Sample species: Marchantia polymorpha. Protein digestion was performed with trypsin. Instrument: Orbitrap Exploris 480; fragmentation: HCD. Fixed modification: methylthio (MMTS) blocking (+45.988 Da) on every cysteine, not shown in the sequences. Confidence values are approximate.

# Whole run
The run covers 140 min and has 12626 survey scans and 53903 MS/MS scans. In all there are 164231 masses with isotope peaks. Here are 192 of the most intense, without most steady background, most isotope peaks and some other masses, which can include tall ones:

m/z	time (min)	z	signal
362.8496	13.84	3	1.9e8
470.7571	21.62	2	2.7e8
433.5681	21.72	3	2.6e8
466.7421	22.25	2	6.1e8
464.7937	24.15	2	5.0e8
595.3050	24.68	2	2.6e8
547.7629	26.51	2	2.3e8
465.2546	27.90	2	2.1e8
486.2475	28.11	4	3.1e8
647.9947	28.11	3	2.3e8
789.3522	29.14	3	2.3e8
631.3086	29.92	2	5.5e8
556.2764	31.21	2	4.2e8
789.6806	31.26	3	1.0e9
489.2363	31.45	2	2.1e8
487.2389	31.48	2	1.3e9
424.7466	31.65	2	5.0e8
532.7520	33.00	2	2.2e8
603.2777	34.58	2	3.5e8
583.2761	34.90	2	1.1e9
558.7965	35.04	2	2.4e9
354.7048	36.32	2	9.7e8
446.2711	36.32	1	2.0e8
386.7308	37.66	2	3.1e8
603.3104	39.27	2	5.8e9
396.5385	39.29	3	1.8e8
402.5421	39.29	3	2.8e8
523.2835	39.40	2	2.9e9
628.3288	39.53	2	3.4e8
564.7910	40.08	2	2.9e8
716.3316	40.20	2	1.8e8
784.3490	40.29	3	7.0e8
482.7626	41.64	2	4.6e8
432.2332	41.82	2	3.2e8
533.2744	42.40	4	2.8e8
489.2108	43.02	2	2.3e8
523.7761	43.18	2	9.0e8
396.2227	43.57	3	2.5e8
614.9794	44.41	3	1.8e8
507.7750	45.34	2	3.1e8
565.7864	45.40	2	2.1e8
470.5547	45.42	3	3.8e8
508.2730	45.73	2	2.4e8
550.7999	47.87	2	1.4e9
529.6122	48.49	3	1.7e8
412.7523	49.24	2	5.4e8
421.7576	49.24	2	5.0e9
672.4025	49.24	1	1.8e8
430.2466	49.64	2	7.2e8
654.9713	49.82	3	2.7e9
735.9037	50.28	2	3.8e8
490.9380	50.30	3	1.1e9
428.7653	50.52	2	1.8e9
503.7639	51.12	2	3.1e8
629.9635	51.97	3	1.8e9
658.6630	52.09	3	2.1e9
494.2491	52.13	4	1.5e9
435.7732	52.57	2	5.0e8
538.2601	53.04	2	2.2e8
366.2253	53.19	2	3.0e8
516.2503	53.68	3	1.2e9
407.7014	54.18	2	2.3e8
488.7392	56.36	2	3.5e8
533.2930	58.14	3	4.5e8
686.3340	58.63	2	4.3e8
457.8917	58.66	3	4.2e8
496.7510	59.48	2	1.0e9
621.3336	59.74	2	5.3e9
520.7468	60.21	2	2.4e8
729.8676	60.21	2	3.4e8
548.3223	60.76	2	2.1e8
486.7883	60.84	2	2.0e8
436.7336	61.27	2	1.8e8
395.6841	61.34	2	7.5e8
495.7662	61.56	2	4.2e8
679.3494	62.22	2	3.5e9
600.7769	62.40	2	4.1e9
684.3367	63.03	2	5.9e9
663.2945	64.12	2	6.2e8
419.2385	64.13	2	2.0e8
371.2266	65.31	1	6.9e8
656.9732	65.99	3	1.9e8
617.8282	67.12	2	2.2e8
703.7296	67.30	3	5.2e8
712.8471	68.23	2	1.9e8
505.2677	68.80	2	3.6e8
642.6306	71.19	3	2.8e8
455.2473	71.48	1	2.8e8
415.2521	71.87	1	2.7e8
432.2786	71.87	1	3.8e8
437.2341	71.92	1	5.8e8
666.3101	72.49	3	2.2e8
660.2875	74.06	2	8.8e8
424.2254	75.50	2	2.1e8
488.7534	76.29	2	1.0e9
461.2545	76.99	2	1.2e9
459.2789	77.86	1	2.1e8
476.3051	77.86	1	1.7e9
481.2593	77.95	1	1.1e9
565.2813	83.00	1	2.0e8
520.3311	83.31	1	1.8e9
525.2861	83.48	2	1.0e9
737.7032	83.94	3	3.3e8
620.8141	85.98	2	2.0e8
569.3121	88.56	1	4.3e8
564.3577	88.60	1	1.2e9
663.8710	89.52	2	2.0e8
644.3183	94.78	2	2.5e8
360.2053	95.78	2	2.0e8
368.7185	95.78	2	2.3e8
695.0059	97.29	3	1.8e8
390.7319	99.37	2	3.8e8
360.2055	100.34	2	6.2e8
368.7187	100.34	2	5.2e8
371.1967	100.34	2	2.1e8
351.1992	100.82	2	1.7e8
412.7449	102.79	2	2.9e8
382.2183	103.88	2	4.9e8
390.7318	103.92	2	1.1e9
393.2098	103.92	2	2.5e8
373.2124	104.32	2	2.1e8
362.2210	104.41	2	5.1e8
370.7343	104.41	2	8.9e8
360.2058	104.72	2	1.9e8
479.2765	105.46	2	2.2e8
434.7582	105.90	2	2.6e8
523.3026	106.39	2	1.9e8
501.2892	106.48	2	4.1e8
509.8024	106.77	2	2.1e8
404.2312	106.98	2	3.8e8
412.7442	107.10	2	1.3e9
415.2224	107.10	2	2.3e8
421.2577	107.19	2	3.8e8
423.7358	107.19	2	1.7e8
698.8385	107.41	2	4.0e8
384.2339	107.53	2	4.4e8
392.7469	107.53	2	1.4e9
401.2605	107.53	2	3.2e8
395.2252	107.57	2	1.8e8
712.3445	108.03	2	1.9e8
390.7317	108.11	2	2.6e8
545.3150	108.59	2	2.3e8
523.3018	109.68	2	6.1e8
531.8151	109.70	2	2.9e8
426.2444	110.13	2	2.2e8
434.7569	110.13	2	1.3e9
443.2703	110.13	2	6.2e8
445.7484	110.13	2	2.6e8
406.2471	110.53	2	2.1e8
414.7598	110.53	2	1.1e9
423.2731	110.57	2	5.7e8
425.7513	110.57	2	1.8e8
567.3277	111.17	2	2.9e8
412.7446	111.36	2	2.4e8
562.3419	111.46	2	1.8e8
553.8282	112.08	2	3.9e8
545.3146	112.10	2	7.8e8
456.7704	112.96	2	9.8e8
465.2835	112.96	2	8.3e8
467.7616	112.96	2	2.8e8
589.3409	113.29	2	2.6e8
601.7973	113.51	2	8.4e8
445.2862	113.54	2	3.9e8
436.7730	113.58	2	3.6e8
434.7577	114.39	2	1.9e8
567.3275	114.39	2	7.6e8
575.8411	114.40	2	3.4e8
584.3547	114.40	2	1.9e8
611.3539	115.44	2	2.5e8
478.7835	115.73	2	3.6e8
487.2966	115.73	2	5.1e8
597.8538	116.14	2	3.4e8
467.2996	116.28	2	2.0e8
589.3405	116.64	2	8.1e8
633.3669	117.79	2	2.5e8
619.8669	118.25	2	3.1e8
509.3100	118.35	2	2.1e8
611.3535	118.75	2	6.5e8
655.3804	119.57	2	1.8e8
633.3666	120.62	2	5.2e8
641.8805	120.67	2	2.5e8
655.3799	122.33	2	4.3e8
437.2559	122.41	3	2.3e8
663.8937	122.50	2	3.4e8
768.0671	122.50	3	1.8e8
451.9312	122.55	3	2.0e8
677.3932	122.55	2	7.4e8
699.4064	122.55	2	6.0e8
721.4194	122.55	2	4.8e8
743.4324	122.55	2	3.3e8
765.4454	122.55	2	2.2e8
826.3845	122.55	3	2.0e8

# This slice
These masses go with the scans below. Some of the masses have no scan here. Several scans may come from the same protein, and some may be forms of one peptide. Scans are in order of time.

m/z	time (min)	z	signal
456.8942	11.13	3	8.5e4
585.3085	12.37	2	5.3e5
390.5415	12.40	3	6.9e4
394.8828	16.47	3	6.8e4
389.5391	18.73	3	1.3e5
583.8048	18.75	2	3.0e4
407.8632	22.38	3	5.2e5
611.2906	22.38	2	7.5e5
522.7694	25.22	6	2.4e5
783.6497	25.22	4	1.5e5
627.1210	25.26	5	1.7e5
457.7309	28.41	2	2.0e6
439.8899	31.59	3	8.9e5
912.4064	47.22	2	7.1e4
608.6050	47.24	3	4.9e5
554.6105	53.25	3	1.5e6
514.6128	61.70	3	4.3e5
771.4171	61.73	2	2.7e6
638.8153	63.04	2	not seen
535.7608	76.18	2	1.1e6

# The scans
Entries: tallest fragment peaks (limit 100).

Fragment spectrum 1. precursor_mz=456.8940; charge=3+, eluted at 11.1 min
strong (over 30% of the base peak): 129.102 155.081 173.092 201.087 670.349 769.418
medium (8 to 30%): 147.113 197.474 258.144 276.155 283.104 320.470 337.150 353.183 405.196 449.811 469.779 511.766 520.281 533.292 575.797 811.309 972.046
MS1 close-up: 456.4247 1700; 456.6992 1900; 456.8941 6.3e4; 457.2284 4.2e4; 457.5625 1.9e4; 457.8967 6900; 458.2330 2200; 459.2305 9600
Interpreted peaks: y1+ +K (147.11), y2+ +E (276.16), y3+ +E (405.20), y4+ +K (533.29), y5+ +H (670.35), y6+ +V (769.42), y9++ +NGV (520.28), b2+ +AE (201.09), y1-H2O+ (129.10), y2-H2O+ (258.14), y9-NH3++ (511.77), y10-H2O++ (575.80), a2+ (173.09)
Putative peptide: AEENGVVHKEEK
Confidence: 0.99
Protein: EF-hand domain-containing protein (AXG93_4201s1330, A0A176WD80)

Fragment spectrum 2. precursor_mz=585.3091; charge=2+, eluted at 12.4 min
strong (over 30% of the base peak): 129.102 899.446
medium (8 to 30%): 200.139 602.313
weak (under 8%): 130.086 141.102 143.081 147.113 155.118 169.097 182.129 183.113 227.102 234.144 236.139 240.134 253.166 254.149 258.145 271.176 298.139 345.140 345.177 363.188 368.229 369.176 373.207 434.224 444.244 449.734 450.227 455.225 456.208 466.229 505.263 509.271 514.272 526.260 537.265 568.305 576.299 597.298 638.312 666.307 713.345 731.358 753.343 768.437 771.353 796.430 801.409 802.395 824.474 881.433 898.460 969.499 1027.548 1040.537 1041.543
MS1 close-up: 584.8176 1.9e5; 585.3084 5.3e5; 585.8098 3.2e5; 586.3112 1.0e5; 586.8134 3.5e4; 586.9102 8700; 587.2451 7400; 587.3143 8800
Interpreted peaks: y1+ +K (147.11), y2+ +S (234.14), y3+ +E (363.19), y4+ +A (434.22), y5+ +A (505.26), y6+ +P (602.31), y7+ +E (731.36), y8+ +A (802.40), y9+ +P (899.45), y9++ (450.23), y10+ +K (1027.55), y10++ (514.27), b2+ +AA (143.08), b3+ +K (271.18), b4+ +P (368.23), b6+ +AE (568.31), y1-H2O+ (129.10), y1-NH3+ (130.09), y3-H2O+ (345.18), y7-H2O+ (713.35), y9-H2O+ (881.43), b3-H2O+ (253.17), b3-NH3+ (254.15), int. PAA (240.13), int. PAE (298.14), int. AEPA (369.18), int. PAAES (456.21), int. PAEPA (466.23), int. PAEPAA (537.27)
Putative peptide: AAKPAEPAAESK
Confidence: 0.99
Protein: HMA domain-containing protein (AXG93_1527s1030, A0A176W9P5)
Probable co-eluting peptide: KAAPSAQAAPEK/2 at m/z 584.82, with b2+ (200.14), y3+ (373.21), y4+ (444.24), b9+ (796.43), y8+ (801.41), y9+ (898.46), y10+ (969.50), y11+ (1040.54)

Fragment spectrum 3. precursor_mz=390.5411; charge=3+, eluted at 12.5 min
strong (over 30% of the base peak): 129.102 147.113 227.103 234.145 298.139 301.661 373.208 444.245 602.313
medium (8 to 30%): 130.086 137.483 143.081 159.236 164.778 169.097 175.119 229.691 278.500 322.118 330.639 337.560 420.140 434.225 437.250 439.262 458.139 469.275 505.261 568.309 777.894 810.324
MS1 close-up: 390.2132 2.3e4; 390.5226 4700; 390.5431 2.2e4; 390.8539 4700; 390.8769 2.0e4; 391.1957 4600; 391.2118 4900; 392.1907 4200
The same neutral mass as scan 2, at another charge and at about the same time. Recurring here: that scan's b2+, b6+, y1+, y2+, y4+, y5+ and y6+.
Interpreted peaks: y1+ +K (147.11), y2+ +S (234.15), y4+ +AE (434.23), y5+ +A (505.26), y6+ +P (602.31), y6++ (301.66), b2+ +AA (143.08), b5+ +KPA (439.26), b6+ +E (568.31), y1-H2O+ (129.10), y1-NH3+ (130.09), int. PAE (298.14)
Putative peptide: AAKPAEPAAESK
Confidence: 0.99
Protein: HMA domain-containing protein (AXG93_1527s1030, A0A176W9P5)

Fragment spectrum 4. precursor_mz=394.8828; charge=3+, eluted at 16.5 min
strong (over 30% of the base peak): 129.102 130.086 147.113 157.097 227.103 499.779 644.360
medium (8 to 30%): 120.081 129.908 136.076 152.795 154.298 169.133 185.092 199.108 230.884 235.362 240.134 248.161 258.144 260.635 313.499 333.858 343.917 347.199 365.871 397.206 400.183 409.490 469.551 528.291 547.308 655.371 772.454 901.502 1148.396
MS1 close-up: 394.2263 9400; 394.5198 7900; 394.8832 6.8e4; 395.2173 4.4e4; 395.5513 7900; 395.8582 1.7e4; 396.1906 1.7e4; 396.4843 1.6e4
Interpreted peaks: y1+ +K (147.11), y2+ +T (248.16), y5+ +VEA (547.31), y6+ +P (644.36), y7+ +K (772.45), y8+ +E (901.50), y9++ +P (499.78), y10+++ +P (365.87), b2+ +SP (185.09), y1-H2O+ (129.10), y1-NH3+ (130.09), a2+ (157.10), int. PE-CO (199.11), int. PE (227.10), int. EK-H2O (240.13), int. EK (258.14), int. PVEA (397.21)
Putative peptide: SPPEKPVEATK
Confidence: 0.99
Protein: Uncharacterized protein (Mp_5g18740, A0AAF6BJU9)

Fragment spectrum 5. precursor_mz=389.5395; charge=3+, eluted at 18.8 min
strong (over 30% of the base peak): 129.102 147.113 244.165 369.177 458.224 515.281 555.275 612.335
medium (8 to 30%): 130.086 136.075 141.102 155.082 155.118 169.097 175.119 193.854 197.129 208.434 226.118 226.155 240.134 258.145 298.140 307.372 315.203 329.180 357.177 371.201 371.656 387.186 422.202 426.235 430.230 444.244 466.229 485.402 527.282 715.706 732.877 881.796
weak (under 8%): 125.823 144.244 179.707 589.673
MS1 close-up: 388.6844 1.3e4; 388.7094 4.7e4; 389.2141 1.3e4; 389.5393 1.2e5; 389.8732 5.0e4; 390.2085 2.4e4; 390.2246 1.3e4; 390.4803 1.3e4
Interpreted peaks: y1+ +K (147.11), y2+ +P (244.17), y3+ +A (315.20), y4+ +E (444.24), y5+ +A (515.28), y6+ +P (612.34), b2+ +KE (258.15), b3+ +E (387.19), b4+ +A (458.22), b5+ +P (555.28), y1-H2O+ (129.10), y1-NH3+ (130.09), y2-H2O+ (226.16), y4-H2O+ (426.24), b2-H2O+ (240.13), b3-H2O+ (369.18), a4+ (430.23), a5+ (527.28), int. AP-CO (141.10), int. AP (169.10), int. EAP (298.14), int. PPAEA (466.23)
Putative peptide: KEEAPPAEAPK
Confidence: 0.99
Protein: HMA domain-containing protein (AXG93_1527s1030, A0A176W9P5)

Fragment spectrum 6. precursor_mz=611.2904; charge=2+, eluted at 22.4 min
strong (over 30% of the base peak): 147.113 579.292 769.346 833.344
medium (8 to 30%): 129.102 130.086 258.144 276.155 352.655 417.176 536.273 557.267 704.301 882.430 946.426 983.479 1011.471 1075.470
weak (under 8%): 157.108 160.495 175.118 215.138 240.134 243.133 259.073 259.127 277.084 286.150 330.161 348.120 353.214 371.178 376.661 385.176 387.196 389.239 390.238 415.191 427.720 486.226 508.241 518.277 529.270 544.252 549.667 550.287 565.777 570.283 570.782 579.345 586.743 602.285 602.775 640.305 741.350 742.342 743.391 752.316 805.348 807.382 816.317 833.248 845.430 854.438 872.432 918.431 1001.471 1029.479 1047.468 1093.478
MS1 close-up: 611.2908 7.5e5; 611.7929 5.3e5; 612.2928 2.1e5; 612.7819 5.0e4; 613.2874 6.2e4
Interpreted peaks: y1+ +K (147.11), y2+ +E (276.16), y3+ +L (389.24), y4+ +E (518.28), b2+ +RE (286.15), b3+ +E (415.19), b4+ +A (486.23), b5+ +A (557.27), b6+ +M(+15.99) (704.30), b6++ (352.66), b7+ +E (833.34), b7++ (417.18), b8+ +L (946.43), b9+ +E (1075.47), y1-H2O+ (129.10), y1-NH3+ (130.09), y2-H2O+ (258.14), y2-NH3+ (259.13), y7-CH4SO+ (743.39), y8-CH4SO+ (872.43), y9-CH4SO+ (1001.47), y9-H2O+ (1047.47), b6-CH4SO+ (640.31), b7-CH4SO+ (769.35), b7-NH3+ (816.32), b8-CH4SO+ (882.43), b9-CH4SO+ (1011.47), a3+ (387.20), a5+ (529.27), a7+ (805.35), a8+ (918.43), precursor-CH4SO++ (579.29), precursor-H2O++ (602.29), precursor-NH3++ (602.78), int. EL-CO (215.14), int. EL (243.13), int. M(+15.99)E-H2O (259.07), int. M(+15.99)E (277.08), int. AM(+15.99)E (348.12)
Putative peptide: REEAAM(+15.99)ELEK
Confidence: 0.99
Protein: EF-hand domain-containing protein (AXG93_4201s1330, A0A176WD80)

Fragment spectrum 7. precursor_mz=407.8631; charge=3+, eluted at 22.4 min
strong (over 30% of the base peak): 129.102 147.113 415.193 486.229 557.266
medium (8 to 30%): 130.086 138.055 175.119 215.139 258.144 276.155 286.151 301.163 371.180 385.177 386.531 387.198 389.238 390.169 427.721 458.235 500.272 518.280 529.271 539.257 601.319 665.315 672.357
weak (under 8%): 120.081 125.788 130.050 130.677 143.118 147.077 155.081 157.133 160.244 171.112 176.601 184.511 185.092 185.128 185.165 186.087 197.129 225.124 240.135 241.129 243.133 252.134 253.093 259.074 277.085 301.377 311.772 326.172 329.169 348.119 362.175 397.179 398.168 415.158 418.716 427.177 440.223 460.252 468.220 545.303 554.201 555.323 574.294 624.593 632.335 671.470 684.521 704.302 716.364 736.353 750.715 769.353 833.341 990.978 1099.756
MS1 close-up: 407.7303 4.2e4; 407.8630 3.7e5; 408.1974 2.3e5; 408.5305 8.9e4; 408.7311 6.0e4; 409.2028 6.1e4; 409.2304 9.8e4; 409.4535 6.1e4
Same neutral mass as scan 6, at another charge and at about the same time. The peaks in common include scan 6's b4+, b5+, b6+, b7+, y1+, y2+, y3+ and y4+.
Interpreted peaks: y1+ +K (147.11), y2+ +E (276.16), y3+ +L (389.24), y4+ +E (518.28), y5+ +M(+15.99) (665.32), y6+ +A (736.35), b2+ +RE (286.15), b3+ +E (415.19), b4+ +A (486.23), b5+ +A (557.27), b6+ +M(+15.99) (704.30), b7+ +E (833.34), y1-H2O+ (129.10), y1-NH3+ (130.09), y2-H2O+ (258.14), y4-H2O+ (500.27), y5-CH4SO+ (601.32), y6-CH4SO+ (672.36), b3-H2O+ (397.18), b3-NH3+ (398.17), b4-H2O+ (468.22), b5-H2O+ (539.26), a3+ (387.20), a4+ (458.24), a5+ (529.27), precursor-CH4SO+++ (386.53), int. EL-CO (215.14), int. EL-H2O (225.12), int. EL (243.13), int. M(+15.99)E-H2O (259.07), int. M(+15.99)E (277.09), int. AM(+15.99)E (348.12), int. M(+15.99)EL (390.17)
Putative peptide: REEAAM(+15.99)ELEK
Confidence: 0.99
Protein: EF-hand domain-containing protein (AXG93_4201s1330, A0A176WD80)

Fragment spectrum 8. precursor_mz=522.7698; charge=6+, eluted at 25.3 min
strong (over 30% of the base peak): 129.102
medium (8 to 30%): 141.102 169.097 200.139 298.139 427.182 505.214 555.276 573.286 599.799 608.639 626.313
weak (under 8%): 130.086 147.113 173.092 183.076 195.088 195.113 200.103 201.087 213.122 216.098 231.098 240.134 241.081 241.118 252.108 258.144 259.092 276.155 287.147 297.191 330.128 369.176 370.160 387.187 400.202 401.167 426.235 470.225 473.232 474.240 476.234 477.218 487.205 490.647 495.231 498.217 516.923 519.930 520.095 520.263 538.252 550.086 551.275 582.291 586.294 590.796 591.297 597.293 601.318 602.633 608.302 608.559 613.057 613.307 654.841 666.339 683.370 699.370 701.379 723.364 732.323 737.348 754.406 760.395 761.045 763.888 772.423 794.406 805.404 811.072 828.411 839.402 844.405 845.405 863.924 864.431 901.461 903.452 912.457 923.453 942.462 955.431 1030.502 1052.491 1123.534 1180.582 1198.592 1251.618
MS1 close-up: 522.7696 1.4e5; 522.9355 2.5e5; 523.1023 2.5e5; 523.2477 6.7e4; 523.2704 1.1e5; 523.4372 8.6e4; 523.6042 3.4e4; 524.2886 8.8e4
Interpreted peaks: y1+ +K (147.11), y2+ +E (276.16), y4+ +AE (476.23), y5+ +P (573.29), y5++ (287.15), y6+ +K (701.38), y7+ +A (772.42), y8+ +E (901.46), y9+ +E (1030.50), y10++ +A (551.28), y11+ +P (1198.59), y11++ (599.80), y11+++ (400.20), y13++ +AK (699.37), y14++ +E (763.89), y15++ +E (828.41), y16++ +A (863.92), y17++ +P (912.46), y17+++ (608.64), y21+++ (761.05), b2+ +KE (258.14), b3+ +E (387.19), b5+ +PA (555.28), b6+ +K (683.37), b8++ +PA (426.24), b11+ +EEA (1180.58), b11++ (590.80), b12++ +K (654.84), b17++ (903.45), b17+++ (602.63), b23+++ (811.07), y1-H2O+ (129.10), y1-NH3+ (130.09), y7-H2O+ (754.41), b2-H2O+ (240.13), b2-NH3+ (241.12), b3-H2O+ (369.18), b3-NH3+ (370.16), b5-NH3+ (538.25), b6-NH3+ (666.34), b15-H2O++ (794.41), precursor-NH3^6 (519.93), int. PAK (297.19), int. EPA (298.14), int. AEE (330.13), int. AEEA (401.17), int. EEPA (427.18), int. PAEEA (498.22), int. PAEEAK (626.31), precursor-NH3^6 M+1 (520.10), precursor-NH3^6 M+2 (520.26), y16++ M+1 (864.43)
Putative peptide: KEEPAKPAEEAKPAEEAKPAEEAKPAEEK
Confidence: 0.99
Protein: HMA domain-containing protein (AXG93_1527s1030, A0A176W9P5)

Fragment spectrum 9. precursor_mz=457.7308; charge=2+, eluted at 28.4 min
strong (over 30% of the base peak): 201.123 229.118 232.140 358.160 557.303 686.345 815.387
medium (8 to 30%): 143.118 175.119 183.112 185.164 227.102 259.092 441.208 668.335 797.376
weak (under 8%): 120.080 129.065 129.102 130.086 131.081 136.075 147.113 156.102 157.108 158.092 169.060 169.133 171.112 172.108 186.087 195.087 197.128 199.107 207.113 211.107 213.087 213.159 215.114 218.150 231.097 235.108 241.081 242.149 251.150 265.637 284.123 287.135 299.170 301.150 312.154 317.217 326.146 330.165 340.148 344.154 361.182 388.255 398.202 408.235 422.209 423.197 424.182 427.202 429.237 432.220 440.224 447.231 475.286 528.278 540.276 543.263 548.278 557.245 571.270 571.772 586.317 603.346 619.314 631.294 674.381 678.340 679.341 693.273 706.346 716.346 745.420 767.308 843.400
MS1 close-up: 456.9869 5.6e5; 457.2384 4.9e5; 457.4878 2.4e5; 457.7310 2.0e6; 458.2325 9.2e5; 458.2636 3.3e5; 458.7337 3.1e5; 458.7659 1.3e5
Interpreted peaks: y1+ +R (175.12), y2+ +G (232.14), y3+ +E (361.18), y5+ +VP (557.30), y6+ +E (686.35), y7+ +E (815.39), b2+ +VE (229.12), b3+ +E (358.16), y1-H2O+ (157.11), y1-NH3+ (158.09), y2-NH3+ (215.11), y3-NH3+ (344.15), y4-H2O+ (440.22), y4-NH3+ (441.21), y5-NH3+ (540.28), y6-H2O+ (668.34), y7-H2O+ (797.38), b2-H2O+ (211.11), b3-H2O+ (340.15), a2+ (201.12), a3+ (330.17), int. VP-CO (169.13), int. VP (197.13), int. PE-CO (199.11), int. PE (227.10), int. EE-CO (231.10), int. EE-H2O (241.08), int. EE (259.09), int. PEG (284.12)
Putative peptide: VEEVPEGR
Confidence: 0.99
Protein: EF-hand domain-containing protein (AXG93_4201s1330, A0A176WD80)

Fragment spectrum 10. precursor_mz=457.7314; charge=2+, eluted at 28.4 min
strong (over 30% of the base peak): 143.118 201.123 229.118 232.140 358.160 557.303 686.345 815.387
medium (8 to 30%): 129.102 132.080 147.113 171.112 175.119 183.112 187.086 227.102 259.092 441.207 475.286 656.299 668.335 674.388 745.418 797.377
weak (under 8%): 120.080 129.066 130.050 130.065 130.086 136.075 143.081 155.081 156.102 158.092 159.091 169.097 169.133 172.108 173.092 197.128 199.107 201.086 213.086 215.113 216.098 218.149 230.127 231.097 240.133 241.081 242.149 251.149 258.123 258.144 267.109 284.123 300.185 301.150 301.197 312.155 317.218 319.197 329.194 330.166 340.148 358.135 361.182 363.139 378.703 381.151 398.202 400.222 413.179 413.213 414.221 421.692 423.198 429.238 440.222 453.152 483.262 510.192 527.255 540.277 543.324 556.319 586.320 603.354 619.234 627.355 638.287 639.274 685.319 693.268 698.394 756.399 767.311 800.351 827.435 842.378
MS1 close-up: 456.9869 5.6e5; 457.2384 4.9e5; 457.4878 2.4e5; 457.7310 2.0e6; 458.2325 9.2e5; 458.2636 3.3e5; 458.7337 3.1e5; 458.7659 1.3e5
The same precursor as scan 9 and at about the same time. Recurring here: that scan's b2+, b3+, y1+, y2+, y3+, y5+, y6+ and y7+.
Interpreted peaks: y1+ +R (175.12), y2+ +G (232.14), y3+ +E (361.18), y5+ +VP (557.30), y6+ +E (686.35), y7+ +E (815.39), b2+ +VE (229.12), b3+ +E (358.16), y1-NH3+ (158.09), y2-NH3+ (215.11), y4-H2O+ (440.22), y4-NH3+ (441.21), y5-NH3+ (540.28), y6-H2O+ (668.34), y7-H2O+ (797.38), b3-H2O+ (340.15), a2+ (201.12), a3+ (330.17), int. VP-CO (169.13), int. VP (197.13), int. PE-CO (199.11), int. PE (227.10), int. EE-CO (231.10), int. EE-H2O (241.08), int. EE (259.09), int. PEG (284.12)
Putative peptide: VEEVPEGR
Confidence: 0.99
Protein: EF-hand domain-containing protein (AXG93_4201s1330, A0A176WD80)
Probable co-eluting peptide: RKAEAAEAAEEADNGAVK/4 at m/z 458.23, with y1+ (147.11), y3+ (317.22), b5+ (556.32), b6+ (627.36), b7+ (756.40), b8+ (827.44)

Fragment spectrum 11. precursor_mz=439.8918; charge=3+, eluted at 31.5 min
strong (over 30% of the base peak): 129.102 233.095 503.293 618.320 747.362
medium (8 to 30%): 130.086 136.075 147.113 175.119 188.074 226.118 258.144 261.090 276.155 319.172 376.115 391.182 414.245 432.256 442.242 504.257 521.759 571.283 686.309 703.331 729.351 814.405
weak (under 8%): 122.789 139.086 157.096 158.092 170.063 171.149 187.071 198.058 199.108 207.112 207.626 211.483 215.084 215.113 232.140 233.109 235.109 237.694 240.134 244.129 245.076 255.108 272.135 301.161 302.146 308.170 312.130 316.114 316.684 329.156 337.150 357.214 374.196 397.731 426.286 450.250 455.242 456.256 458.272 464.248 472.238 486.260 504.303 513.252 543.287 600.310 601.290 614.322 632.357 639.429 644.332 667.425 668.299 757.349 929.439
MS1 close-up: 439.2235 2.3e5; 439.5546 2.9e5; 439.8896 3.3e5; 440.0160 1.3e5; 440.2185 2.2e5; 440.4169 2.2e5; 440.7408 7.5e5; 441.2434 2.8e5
Interpreted peaks: y1+ +K (147.11), y2+ +E (276.16), y3+ +D (391.18), y5+ +KI (632.36), y5++ (316.68), y6++ +D (374.20), b2+ +DR (272.14), b3+ +G (329.16), b4+ +L (442.24), b5+ +E (571.28), b6+ +D (686.31), b7+ +K (814.41), b8++ +I (464.25), b9++ +D (521.76), y1-H2O+ (129.10), y1-NH3+ (130.09), y2-H2O+ (258.14), y4-H2O+ (486.26), y5-NH3++ (308.17), b2-NH3+ (255.11), b3-NH3+ (312.13), b6-H2O+ (668.30), b8-H2O++ (455.24), b9-NH3++ (513.25), a3+ (301.16), a4+ (414.25), a5+ (543.29), int. DKI (357.21), int. RGLE (456.26), int. DKID (472.24)
Putative peptide: DRGLEDKIDEK
Confidence: 0.99
Protein: EF-hand domain-containing protein (AXG93_4201s1330, A0A176WD80)

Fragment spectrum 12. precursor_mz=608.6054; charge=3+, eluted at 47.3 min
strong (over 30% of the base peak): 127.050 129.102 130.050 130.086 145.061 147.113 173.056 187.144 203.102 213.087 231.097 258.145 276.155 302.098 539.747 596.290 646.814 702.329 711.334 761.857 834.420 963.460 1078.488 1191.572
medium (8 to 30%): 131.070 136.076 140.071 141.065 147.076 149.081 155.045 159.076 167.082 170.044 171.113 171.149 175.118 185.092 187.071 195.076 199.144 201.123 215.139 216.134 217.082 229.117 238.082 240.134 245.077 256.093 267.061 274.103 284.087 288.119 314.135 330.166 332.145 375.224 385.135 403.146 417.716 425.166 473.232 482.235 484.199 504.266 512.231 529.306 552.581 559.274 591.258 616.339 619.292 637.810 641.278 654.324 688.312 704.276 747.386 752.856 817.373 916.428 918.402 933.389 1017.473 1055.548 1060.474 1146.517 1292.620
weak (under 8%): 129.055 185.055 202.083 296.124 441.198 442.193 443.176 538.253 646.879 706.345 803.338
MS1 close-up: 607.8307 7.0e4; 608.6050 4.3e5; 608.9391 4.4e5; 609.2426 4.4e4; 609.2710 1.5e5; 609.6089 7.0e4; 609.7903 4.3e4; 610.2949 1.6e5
Interpreted peaks: y1+ +K (147.11), y2+ +E (276.16), y3+ +V (375.22), y4+ +E (504.27), y5+ +D (619.29), y6+ +K (747.39), y7+ +S (834.42), y7++ (417.72), y8+ +E (963.46), y8++ (482.24), y9+ +D (1078.49), y9++ (539.75), y10+ +L (1191.57), y10++ (596.29), y11+ +T (1292.62), y11++ (646.81), y12++ +E (711.33), y13++ +T (761.86), b2+ +DG (173.06), b3+ +E (302.10), b4+ +T (403.15), y1-H2O+ (129.10), y1-NH3+ (130.09), y2-H2O+ (258.15), y8-H2O++ (473.23), y9-H2O+ (1060.47), y11-H2O++ (637.81), y12-H2O++ (702.33), y13-H2O++ (752.86), y14-H2O++ (817.37), b2-H2O+ (155.05), b3-H2O+ (284.09), b4-H2O+ (385.14), a2+ (145.06), a3+ (274.10), int. GE-CO (159.08), int. GE (187.07), int. TL-CO (187.14), int. LD-CO (201.12), int. ET-CO (203.10), int. ET-H2O (213.09), int. TL (215.14), int. SK (216.13), int. ES (217.08), int. LD (229.12), int. ET (231.10), int. DE (245.08), int. GET (288.12), int. TET-H2O (314.14), int. TLD (330.17), int. TET (332.15)
Putative peptide: DGETETLDESKDEVEK
Confidence: 0.99
Protein: EF-hand domain-containing protein (AXG93_4201s1330, A0A176WD80)

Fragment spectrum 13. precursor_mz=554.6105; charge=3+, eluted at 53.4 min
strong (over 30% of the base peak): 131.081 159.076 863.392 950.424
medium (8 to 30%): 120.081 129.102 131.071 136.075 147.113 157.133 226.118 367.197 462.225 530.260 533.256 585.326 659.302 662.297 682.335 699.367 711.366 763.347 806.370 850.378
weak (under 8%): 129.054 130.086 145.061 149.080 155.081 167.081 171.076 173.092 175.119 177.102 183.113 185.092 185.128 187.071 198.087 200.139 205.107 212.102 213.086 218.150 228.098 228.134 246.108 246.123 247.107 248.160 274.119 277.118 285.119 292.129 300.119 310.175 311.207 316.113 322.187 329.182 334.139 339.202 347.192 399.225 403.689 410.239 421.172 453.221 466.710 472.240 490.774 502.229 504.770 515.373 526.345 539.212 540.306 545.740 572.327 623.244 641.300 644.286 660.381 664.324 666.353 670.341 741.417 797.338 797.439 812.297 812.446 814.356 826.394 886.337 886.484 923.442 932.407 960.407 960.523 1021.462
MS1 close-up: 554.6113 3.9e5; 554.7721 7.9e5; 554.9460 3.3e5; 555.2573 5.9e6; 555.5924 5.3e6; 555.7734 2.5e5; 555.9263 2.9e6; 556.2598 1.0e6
Interpreted peaks: y1+ +K (147.11), y2+ +A (218.15), y3+ +E (347.19), y5+ +GE (533.26), y6+ +E (662.30), y7+ +T (763.35), y8+ +S (850.38), b4+ (472.24), b5+ +L (585.33), b6+ +N (699.37), b7+ +L (812.45), y1-H2O+ (129.10), y1-NH3+ (130.09), y2-H2O+ (200.14), y3-H2O+ (329.18), y6-H2O+ (644.29), b6-NH3+ (682.34)
Putative peptide: KEDVLNLSTEGEEAK
Confidence: 0.99
Protein: EF-hand domain-containing protein (AXG93_4201s1330, A0A176WD80)
Probable co-eluting peptide: SASGFEYGYK/2 at m/z 554.75, with b2+ (159.08), b3+ (246.11), y2+ (310.18), y3+ (367.20), y4+ (530.26), y5+ (659.30), y6+ (806.37), y7+ (863.39), y8+ (950.42), y9+ (1021.46)

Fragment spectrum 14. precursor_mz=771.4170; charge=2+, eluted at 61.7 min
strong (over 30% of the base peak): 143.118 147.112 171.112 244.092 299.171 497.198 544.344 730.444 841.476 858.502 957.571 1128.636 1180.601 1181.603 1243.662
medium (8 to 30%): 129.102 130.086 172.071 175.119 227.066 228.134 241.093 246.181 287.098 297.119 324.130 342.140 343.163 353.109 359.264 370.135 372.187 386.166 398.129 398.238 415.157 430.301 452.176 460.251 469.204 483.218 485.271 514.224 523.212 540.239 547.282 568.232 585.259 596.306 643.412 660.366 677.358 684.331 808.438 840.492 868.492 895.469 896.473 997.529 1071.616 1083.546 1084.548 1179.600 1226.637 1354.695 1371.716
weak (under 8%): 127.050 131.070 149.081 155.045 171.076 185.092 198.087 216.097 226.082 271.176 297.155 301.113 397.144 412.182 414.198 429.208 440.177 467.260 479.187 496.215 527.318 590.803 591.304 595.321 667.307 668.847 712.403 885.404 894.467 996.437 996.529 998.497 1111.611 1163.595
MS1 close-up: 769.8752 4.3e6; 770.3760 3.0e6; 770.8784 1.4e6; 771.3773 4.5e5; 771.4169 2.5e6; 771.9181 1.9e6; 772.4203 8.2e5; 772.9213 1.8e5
Interpreted peaks: y1+ +K (147.11), y2+ +V (246.18), y3+ +L (359.26), y4+ +A (430.30), y5+ +N (544.34), y6+ +V (643.41), y7+ +S (730.44), y8+ +Q (858.50), y9+ +V (957.57), y10+ +N (1071.62), y11+ +G (1128.64), y12+ +D (1243.66), y13+ +Q (1371.72), b2+ +AV (171.11), b3+ +Q (299.17), b4+ +D (414.20), b6+ +GN (585.26), b7+ +V (684.33), b10+ +QSV (998.50), y1-H2O+ (129.10), y1-NH3+ (130.09), y5-NH3+ (527.32), y8-H2O+ (840.49), y8-NH3+ (841.48), y11-NH3+ (1111.61), y12-NH3+ (1226.64), y13-NH3+ (1354.70), y13-H2O++ (677.36), b6-NH3+ (568.23), b7-NH3+ (667.31), a2+ (143.12), a3+ (271.18), int. QS-H2O (198.09), int. QS (216.10), int. VQ (228.13), int. QD (244.09), int. DGN (287.10), int. QDG (301.11), int. VQD (343.16), int. SVNA (372.19), int. DGNV (386.17), int. VNAL (398.24), int. QDGN (415.16), int. NVQS (429.21)
Putative peptide: AVQDGNVQSVNALVK
Confidence: 0.99
Protein: BTB domain-containing protein (AXG93_773s1250, A0A176WCP3)
Probable co-eluting peptide: GNSTPSTSFLSPSTR/2 at m/z 769.87, with b2+ (172.07), y1+ (175.12), y4+ (460.25), y5+ (547.28), y6+ (660.37), y8+ (894.47), y11+ (1179.60)

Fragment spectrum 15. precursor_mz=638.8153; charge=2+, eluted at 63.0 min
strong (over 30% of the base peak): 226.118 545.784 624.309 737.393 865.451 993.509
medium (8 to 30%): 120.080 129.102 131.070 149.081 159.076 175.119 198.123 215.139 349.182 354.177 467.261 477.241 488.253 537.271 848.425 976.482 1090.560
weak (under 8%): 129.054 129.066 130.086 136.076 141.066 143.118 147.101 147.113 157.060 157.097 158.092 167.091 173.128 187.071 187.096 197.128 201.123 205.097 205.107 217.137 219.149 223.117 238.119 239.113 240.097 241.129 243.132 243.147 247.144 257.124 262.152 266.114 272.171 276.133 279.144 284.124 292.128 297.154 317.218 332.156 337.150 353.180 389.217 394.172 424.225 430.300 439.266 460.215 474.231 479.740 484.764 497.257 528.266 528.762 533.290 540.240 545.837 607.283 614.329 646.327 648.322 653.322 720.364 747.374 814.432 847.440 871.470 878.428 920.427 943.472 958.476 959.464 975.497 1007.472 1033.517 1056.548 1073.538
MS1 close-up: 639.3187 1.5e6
Interpreted peaks: y1+ +R (175.12), y2+ +S (262.15), y3+ +S (349.18), y4+ +Q (477.24), y5+ +F (624.31), y6+ +L (737.39), y7+ +Q (865.45), y8+ +Q (993.51), y8++ (497.26), y9+ +P (1090.56), y9++ (545.78), b2+ +DA (187.07), b3+ +P (284.12), b5+ +QQ (540.24), b6+ +L (653.32), y1-NH3+ (158.09), y3-NH3+ (332.16), y4-NH3+ (460.22), y5-NH3+ (607.28), y6-NH3+ (720.36), y7-H2O+ (847.44), y7-NH3+ (848.43), y7-H2O++ (424.23), y8-H2O+ (975.50), y8-NH3+ (976.48), y8-H2O++ (488.25), y9-NH3+ (1073.54), y9-NH3++ (537.27), b3-H2O+ (266.11), b4-H2O+ (394.17), a2+ (159.08), int. PQ-CO (198.12), int. PQ (226.12), int. QQ (257.12), int. FQ (276.13), int. APQ (297.15), int. PQQ (354.18), int. QLF (389.22), int. PQQL (467.26), int. PQQLF (614.33), imm. F (120.08)
Putative peptide: DAPQQLFQSSR
Confidence: 0.99
Protein: BTB domain-containing protein (AXG93_773s1250, A0A176WCP3)

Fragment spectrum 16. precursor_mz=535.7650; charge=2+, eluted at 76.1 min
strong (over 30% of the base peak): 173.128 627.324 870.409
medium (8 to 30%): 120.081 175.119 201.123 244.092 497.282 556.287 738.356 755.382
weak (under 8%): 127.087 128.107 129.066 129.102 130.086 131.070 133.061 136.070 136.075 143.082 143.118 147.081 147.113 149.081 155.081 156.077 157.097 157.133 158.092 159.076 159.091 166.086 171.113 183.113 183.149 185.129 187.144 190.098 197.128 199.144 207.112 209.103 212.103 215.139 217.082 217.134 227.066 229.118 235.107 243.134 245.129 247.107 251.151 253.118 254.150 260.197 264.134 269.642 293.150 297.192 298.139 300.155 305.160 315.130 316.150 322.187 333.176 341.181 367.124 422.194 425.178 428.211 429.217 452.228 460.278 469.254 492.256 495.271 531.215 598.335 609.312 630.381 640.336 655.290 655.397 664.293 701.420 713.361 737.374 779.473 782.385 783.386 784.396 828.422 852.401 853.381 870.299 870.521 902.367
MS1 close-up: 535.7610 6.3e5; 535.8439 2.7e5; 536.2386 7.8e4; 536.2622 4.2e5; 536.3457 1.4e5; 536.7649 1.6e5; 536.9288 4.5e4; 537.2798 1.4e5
Interpreted peaks: y1+ +R (175.12), y2+ +F (322.19), y3+ +F (469.25), y4+ +S (556.29), y5+ +A (627.32), y6+ +Q (755.38), y7+ +D (870.41), y8++ +L (492.26), b2+ +SL (201.12), b3+ +D (316.15), y1-NH3+ (158.09), y2-NH3+ (305.16), y3-NH3+ (452.23), y4-H2O++ (269.64), y5-H2O+ (609.31), y6-H2O+ (737.37), y6-NH3+ (738.36), y7-H2O+ (852.40), y7-NH3+ (853.38), b2-H2O+ (183.11), b3-H2O+ (298.14), a2+ (173.13), int. AS (159.08), int. SF-CO (207.11), int. LD (229.12), int. SF (235.11), int. DQ (244.09), int. DQA (315.13), int. LDQA (428.21), imm. F (120.08)
Putative peptide: SLDQASFFR
Confidence: 0.99
Protein: BTB domain-containing protein (AXG93_773s1250, A0A176WCP3)

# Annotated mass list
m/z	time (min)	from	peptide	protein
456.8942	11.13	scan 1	AEENGVVHKEEK	EF-hand domain-containing protein (A0A176WD80)
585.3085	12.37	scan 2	AAKPAEPAAESK	HMA domain-containing protein (A0A176W9P5)
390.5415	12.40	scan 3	AAKPAEPAAESK	HMA domain-containing protein (A0A176W9P5)
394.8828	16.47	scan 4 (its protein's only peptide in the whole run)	SPPEKPVEATK	Uncharacterized protein (A0AAF6BJU9) (rests on one peptide)
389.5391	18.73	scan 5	KEEAPPAEAPK	HMA domain-containing protein (A0A176W9P5)
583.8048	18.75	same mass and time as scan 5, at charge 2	KEEAPPAEAPK	HMA domain-containing protein (A0A176W9P5)
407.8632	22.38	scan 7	REEAAM(+15.99)ELEK	EF-hand domain-containing protein (A0A176WD80)
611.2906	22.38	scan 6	REEAAM(+15.99)ELEK	EF-hand domain-containing protein (A0A176WD80)
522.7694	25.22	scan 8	KEEPAKPAEEAKPAEEAKPAEEAKPAEEK	HMA domain-containing protein (A0A176W9P5)
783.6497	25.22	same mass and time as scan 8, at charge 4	KEEPAKPAEEAKPAEEAKPAEEAKPAEEK	HMA domain-containing protein (A0A176W9P5)
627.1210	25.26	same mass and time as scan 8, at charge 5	KEEPAKPAEEAKPAEEAKPAEEAKPAEEK	HMA domain-containing protein (A0A176W9P5)
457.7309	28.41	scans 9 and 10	VEEVPEGR	EF-hand domain-containing protein (A0A176WD80)
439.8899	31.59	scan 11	DRGLEDKIDEK	EF-hand domain-containing protein (A0A176WD80)
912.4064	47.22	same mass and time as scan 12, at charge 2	DGETETLDESKDEVEK	EF-hand domain-containing protein (A0A176WD80)
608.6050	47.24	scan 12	DGETETLDESKDEVEK	EF-hand domain-containing protein (A0A176WD80)
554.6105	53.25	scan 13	KEDVLNLSTEGEEAK	EF-hand domain-containing protein (A0A176WD80)
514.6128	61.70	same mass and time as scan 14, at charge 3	AVQDGNVQSVNALVK	BTB domain-containing protein (A0A176WCP3)
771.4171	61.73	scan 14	AVQDGNVQSVNALVK	BTB domain-containing protein (A0A176WCP3)
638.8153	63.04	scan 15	DAPQQLFQSSR	BTB domain-containing protein (A0A176WCP3)
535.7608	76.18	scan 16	SLDQASFFR	BTB domain-containing protein (A0A176WCP3)

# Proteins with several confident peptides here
- Scans 1, 6, 7, 9, 10, 11, 12 and 13: 6 peptides of EF-hand domain-containing protein (AXG93_4201s1330, A0A176WD80). These scans cover residues 906-921, 1104-1111, 1135-1144, 1154-1180 and 1212-1222 of its 1302 residues.
- Scans 2, 3, 5 and 8: 3 peptides of HMA domain-containing protein (AXG93_1527s1030, A0A176W9P5). These scans cover residues 188-199, 227-255 and 265-275 of its 411 residues.
- Scans 14, 15 and 16: 3 peptides of BTB domain-containing protein (AXG93_773s1250, A0A176WCP3). These scans cover residues 23-46 and 375-385 of its 389 residues.